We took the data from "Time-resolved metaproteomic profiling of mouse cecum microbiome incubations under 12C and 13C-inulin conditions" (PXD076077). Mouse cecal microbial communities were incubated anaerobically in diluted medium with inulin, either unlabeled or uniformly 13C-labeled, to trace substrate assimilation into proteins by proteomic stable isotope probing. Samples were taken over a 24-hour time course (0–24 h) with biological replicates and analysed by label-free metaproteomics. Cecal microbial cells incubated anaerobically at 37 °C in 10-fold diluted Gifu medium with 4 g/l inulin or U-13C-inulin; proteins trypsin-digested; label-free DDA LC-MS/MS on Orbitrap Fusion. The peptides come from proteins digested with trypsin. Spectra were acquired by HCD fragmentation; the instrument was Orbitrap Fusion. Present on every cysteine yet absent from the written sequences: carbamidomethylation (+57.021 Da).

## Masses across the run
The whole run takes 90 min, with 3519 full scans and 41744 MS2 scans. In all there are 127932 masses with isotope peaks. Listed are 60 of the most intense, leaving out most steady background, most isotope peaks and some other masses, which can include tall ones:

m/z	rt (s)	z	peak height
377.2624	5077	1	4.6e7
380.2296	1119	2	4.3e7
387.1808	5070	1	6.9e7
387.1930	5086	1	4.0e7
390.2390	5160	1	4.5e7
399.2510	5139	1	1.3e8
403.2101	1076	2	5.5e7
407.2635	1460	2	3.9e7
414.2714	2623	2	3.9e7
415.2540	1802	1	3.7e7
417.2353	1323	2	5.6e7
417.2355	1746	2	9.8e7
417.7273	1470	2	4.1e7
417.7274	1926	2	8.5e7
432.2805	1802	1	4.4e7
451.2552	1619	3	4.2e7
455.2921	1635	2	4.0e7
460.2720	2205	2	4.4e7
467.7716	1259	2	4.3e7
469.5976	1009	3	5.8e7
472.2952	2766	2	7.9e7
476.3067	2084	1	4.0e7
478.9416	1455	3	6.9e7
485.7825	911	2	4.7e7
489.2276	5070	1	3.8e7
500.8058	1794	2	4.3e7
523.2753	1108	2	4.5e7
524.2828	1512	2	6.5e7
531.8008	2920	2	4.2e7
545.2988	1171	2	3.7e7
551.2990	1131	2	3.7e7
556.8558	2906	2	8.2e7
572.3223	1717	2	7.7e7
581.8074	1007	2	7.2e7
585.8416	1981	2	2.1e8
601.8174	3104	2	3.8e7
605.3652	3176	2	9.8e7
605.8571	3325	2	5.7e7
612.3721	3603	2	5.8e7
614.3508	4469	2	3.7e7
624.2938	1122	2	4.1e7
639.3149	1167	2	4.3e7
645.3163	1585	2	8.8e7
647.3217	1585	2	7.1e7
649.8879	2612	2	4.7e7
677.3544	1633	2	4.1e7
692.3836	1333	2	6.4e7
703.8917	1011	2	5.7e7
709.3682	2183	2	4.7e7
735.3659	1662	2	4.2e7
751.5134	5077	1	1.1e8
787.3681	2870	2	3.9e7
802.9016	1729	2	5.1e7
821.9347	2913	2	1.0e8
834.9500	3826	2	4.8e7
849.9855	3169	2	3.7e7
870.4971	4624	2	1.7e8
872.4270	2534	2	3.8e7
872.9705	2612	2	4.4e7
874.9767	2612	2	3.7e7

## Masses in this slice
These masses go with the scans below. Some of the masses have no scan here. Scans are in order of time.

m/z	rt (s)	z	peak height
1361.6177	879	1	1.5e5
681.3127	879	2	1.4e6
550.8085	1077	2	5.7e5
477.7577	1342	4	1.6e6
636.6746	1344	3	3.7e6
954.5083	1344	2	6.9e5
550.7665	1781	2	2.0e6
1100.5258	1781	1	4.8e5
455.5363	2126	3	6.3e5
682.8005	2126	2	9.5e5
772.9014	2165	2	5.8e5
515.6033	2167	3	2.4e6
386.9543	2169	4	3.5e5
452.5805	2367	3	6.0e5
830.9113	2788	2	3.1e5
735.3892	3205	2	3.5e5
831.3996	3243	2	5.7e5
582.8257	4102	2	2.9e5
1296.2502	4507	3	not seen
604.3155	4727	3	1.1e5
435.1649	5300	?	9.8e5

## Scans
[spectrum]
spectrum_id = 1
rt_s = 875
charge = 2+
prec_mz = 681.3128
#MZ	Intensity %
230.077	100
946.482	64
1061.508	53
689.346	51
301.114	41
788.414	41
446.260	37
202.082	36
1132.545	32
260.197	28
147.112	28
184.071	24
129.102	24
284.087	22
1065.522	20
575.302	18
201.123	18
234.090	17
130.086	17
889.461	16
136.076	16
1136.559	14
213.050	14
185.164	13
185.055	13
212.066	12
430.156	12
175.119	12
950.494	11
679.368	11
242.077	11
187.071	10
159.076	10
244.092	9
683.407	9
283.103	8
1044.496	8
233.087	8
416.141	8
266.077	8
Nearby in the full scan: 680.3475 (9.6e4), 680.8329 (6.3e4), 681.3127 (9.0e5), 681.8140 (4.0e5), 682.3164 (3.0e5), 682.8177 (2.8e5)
Matched peaks:
y1 147.11
y2 260.20
y4 446.26
y5 575.30
y6 689.35
y7 788.41
y8 889.46
y9 946.48
y10 1061.51
y11 1132.55
b2 230.08
b3 301.11
b4 416.14
y1-H2O 129.10
y1-NH3 130.09
b2-H2O 212.07
b2-NH3 213.05
b3-H2O 283.10
b3-NH3 284.09
a2 202.08
int(GT) 159.08
int(DA) 187.07
int(TV) 201.12
int(NE) 244.09
int(NEGE) 430.16
Peptide call: NDADGTVNEGEIK
Certainty: high
Lower-ranked matches: none close

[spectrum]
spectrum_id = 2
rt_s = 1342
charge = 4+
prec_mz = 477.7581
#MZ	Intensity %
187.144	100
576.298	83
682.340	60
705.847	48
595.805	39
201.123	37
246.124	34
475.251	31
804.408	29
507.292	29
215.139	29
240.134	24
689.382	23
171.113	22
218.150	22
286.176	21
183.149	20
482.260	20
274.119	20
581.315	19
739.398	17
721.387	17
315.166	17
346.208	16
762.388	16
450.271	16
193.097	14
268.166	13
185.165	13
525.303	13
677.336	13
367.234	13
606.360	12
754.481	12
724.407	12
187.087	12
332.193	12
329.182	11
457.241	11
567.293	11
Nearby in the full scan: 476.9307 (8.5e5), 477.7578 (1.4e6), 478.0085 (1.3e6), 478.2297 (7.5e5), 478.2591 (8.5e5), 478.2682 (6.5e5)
Matched peaks:
y2 218.15
y3 332.19
y7 724.41
y11^2 567.29
y12^2 595.81
y13^2 677.34
y14^2 705.85
y15^2 762.39
b2 215.14
b3 286.18
y2-NH3 201.12
y3-NH3 315.17
b3-H2O 268.17
b4-H2O 367.23
a2 187.14
int(AV) 171.11
Peptide call: TIAVIGYGSQGHAHALNAK
Certainty: high
Lower-ranked matches: none close
Looks chimeric with: EKPIGVDLTEQAK, 3+, precursor 476.60. Ions: y3 346.21, y4 475.25, b5 525.30, y5 576.30, y6 689.38, b7 739.40, y7 804.41

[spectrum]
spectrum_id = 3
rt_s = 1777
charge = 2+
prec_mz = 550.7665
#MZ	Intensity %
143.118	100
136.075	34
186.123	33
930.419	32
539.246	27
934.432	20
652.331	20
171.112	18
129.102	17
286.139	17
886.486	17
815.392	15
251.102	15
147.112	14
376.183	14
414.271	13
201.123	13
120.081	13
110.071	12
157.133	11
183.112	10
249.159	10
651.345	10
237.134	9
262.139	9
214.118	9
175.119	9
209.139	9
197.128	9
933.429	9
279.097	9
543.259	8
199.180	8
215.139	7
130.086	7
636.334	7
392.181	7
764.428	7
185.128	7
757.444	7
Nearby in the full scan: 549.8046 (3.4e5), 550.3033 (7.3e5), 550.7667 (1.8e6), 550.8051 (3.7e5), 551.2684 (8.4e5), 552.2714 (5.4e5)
Matched peaks:
y1 147.11
y2 262.14
y3 376.18
y4 539.25
y5 652.33
y6 815.39
y7 930.42
b2 171.11
b3 286.14
y1-H2O 129.10
y1-NH3 130.09
a2 143.12
int(DY-CO) 251.10
int(DY) 279.10
int(IDY) 392.18
immonium Y 136.08
Peptide call: GIDYIYNDK
Certainty: high
Lower-ranked matches: none close

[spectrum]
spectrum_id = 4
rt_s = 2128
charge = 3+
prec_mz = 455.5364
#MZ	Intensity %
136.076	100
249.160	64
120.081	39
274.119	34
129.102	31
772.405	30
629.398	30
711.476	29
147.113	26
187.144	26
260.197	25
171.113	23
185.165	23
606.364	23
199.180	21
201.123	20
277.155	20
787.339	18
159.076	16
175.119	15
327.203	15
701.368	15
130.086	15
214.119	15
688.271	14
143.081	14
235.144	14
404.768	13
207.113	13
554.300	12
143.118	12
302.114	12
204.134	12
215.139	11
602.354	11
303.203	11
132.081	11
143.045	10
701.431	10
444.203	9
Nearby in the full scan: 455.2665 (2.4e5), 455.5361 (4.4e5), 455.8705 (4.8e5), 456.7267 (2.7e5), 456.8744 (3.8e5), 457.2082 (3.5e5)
Matched peaks:
y1 147.11
y3 444.20
y5 688.27
y6 787.34
b2 302.11
y1-H2O 129.10
y1-NH3 130.09
a2 274.12
immonium Y 136.08
Peptide call: DWLYVEDHCK
Certainty: high
Lower-ranked matches: none close

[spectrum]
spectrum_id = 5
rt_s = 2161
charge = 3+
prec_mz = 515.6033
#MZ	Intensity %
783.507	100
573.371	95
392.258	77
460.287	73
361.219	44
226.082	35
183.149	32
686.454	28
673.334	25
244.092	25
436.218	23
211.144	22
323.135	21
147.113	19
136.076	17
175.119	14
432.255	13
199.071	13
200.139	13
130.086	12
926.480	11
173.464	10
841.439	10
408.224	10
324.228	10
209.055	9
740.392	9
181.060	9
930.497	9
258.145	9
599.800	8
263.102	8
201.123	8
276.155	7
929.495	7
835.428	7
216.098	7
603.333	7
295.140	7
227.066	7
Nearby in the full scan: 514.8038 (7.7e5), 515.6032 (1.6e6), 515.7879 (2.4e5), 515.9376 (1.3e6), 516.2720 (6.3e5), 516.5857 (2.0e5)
Matched peaks:
y1 147.11
y2 276.16
y5 603.33
y6 740.39
y7 841.44
y10^2 599.80
y11^2 673.33
b2 200.14
y1-NH3 130.09
y2-H2O 258.15
Peptide call: AKFDELTHDLVEK
Certainty: fairly high
Lower-ranked matches: none close

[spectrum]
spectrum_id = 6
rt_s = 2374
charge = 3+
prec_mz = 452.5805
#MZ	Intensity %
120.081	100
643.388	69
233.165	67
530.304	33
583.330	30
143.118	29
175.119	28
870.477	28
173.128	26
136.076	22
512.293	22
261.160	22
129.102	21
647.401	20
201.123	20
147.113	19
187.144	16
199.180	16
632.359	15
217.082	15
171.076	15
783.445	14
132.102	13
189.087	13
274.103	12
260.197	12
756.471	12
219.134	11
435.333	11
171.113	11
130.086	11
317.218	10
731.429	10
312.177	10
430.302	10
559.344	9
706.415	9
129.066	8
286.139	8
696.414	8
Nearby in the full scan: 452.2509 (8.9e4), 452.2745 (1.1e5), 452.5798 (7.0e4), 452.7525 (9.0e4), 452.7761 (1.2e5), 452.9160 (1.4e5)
Matched peaks:
y1 175.12
y2 312.18
y4 512.29
y5 583.33
y6 696.41
y7 783.45
y8 870.48
b2 217.08
b3 274.10
a2 189.09
int(DGL) 286.14
Peptide call: TDGLVSSLASIHR
Certainty: high
Lower-ranked matches: none close

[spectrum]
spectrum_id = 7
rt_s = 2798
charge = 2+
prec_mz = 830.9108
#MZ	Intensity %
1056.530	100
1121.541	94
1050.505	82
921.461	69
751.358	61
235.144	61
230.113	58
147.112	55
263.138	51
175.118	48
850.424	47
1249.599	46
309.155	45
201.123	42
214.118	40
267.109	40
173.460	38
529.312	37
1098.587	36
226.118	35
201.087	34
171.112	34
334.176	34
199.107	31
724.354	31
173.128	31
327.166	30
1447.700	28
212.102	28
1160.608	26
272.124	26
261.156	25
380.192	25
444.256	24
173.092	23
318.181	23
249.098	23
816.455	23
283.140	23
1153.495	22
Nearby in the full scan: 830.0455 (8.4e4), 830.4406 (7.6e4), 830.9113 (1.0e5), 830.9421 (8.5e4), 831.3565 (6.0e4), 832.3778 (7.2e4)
Matched peaks:
y1 175.12
y6 751.36
y7 850.42
y8 921.46
y9 1050.51
y10 1121.54
y11 1249.60
y13 1447.70
y13^2 724.35
b2 214.12
int(AEA) 272.12
int(PTQ-H2O) 309.16
int(PTQ) 327.17
Peptide call: VNPTQAEAVTMACLR
Certainty: high
Lower-ranked matches: none close

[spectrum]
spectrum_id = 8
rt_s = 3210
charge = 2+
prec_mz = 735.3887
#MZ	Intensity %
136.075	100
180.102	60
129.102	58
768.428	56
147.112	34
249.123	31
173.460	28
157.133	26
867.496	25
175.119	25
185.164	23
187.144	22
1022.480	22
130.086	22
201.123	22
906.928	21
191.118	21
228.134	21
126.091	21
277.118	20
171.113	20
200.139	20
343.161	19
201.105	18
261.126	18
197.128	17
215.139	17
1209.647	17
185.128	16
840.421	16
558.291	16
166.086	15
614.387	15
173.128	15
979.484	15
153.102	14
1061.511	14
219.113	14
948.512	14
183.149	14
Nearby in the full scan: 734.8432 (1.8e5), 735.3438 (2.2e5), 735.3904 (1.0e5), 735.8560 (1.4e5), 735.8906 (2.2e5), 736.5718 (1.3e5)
Matched peaks:
y1 147.11
y4 558.29
y6 768.43
y7 867.50
y10 1209.65
b2 261.13
y1-H2O 129.10
y1-NH3 130.09
b2-CH4SO 197.13
int(DQV) 343.16
immonium Y 136.08
Peptide call: IM(ox)DQVVPIYFTK
Certainty: fairly high
Lower-ranked matches: none close

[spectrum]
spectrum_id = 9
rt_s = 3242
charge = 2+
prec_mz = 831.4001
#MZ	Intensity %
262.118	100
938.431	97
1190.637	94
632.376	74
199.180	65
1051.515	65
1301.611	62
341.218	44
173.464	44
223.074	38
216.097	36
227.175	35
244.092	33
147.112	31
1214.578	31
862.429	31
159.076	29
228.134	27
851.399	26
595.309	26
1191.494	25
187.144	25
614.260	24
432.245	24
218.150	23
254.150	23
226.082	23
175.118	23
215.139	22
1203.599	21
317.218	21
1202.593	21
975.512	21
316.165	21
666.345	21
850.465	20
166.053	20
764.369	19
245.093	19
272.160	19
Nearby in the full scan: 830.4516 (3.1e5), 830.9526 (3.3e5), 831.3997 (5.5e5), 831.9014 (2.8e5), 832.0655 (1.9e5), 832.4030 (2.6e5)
Matched peaks:
y1 175.12
y7 764.37
y8 851.40
y9 938.43
y10 1051.52
y11 1214.58
y12 1301.61
b2 262.12
b2-NH3 245.09
Peptide call: FNVSYLSSGEFQAGR
Certainty: high
Lower-ranked matches: none close

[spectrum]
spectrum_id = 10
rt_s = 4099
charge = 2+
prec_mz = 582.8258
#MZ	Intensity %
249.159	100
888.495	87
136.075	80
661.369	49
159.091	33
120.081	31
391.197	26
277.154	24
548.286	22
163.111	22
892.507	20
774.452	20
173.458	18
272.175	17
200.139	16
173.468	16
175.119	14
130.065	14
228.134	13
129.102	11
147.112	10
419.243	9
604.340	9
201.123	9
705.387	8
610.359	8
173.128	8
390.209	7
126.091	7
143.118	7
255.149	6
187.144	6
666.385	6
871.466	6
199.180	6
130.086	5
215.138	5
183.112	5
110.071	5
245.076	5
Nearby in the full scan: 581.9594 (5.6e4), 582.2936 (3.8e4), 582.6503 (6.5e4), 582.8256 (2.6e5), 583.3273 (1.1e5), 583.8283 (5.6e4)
Matched peaks:
y1 175.12
y3 419.24
y4 548.29
y5 661.37
y6 774.45
y7 888.50
b2 277.15
b3 391.20
y7-NH3 871.47
a2 249.16
int(IN-CO) 200.14
int(IN) 228.13
immonium Y 136.08
Peptide call: YINIIEIMR
Certainty: high
Lower-ranked matches: none close

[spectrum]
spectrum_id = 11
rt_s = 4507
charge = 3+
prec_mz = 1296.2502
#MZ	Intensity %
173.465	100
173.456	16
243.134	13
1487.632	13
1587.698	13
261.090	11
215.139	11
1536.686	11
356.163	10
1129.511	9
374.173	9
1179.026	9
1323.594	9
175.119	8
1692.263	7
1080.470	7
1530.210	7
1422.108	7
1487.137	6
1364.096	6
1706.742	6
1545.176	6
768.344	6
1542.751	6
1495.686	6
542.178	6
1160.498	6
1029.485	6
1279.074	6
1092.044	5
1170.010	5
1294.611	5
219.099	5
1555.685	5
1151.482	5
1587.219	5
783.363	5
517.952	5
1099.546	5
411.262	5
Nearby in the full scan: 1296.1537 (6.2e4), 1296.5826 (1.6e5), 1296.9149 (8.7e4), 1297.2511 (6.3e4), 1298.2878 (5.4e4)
Matched peaks:
y12 1323.59
y14^2 768.34
y16 1706.74
y26^2 1364.10
y28^2 1487.14
y32^2 1692.26
b2 243.13
b3 374.17
b3-H2O 356.16
a2 215.14
int(PISI) 411.26
y28^2+i 1487.63
Peptide call: ELMEPISIMDGDSLPVSAFM(ox)GNPDGQFEHGASAYEK via the M+1 peak
Certainty: low
Lower-ranked matches: ELMEPISIM(ox)DGDSLPVSAFMGNPDGQFEHGASAYEK via the M+1 peak [low]

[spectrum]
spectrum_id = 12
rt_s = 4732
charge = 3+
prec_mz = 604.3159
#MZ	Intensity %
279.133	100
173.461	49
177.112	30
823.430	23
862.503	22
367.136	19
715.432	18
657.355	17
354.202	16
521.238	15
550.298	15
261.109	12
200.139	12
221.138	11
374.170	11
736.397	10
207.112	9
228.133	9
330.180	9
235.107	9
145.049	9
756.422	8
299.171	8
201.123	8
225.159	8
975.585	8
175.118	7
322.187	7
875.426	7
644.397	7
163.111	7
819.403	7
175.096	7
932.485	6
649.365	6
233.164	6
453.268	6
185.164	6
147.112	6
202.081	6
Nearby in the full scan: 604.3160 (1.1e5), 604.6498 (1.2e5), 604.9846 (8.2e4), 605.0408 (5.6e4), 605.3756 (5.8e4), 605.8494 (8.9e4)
Matched peaks:
y1 175.12
y2 322.19
y4 550.30
y5 649.37
y6 736.40
y7 823.43
b2 202.08
b8 875.43
Peptide call: SNEFLVNALSSVVEFR
Certainty: fairly high
Lower-ranked matches: none close

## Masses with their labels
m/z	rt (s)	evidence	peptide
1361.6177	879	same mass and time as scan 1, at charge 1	NDADGTVNEGEIK
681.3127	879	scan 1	NDADGTVNEGEIK
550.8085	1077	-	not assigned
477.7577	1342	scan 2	TIAVIGYGSQGHAHALNAK
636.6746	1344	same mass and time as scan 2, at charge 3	TIAVIGYGSQGHAHALNAK
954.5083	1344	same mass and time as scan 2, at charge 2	TIAVIGYGSQGHAHALNAK
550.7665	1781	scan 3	GIDYIYNDK
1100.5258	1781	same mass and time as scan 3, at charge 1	GIDYIYNDK
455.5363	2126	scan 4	DWLYVEDHCK
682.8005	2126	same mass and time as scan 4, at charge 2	DWLYVEDHCK
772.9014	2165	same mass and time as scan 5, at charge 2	AKFDELTHDLVEK
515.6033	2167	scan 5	AKFDELTHDLVEK
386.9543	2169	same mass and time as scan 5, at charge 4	AKFDELTHDLVEK
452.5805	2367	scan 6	TDGLVSSLASIHR
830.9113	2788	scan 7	VNPTQAEAVTMACLR
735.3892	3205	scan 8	IM(ox)DQVVPIYFTK
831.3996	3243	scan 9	FNVSYLSSGEFQAGR
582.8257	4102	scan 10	YINIIEIMR
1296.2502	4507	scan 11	ELMEPISIMDGDSLPVSAFM(ox)GNPDGQFEHGASAYEK via the M+1 peak (site uncertain)
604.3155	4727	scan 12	SNEFLVNALSSVVEFR
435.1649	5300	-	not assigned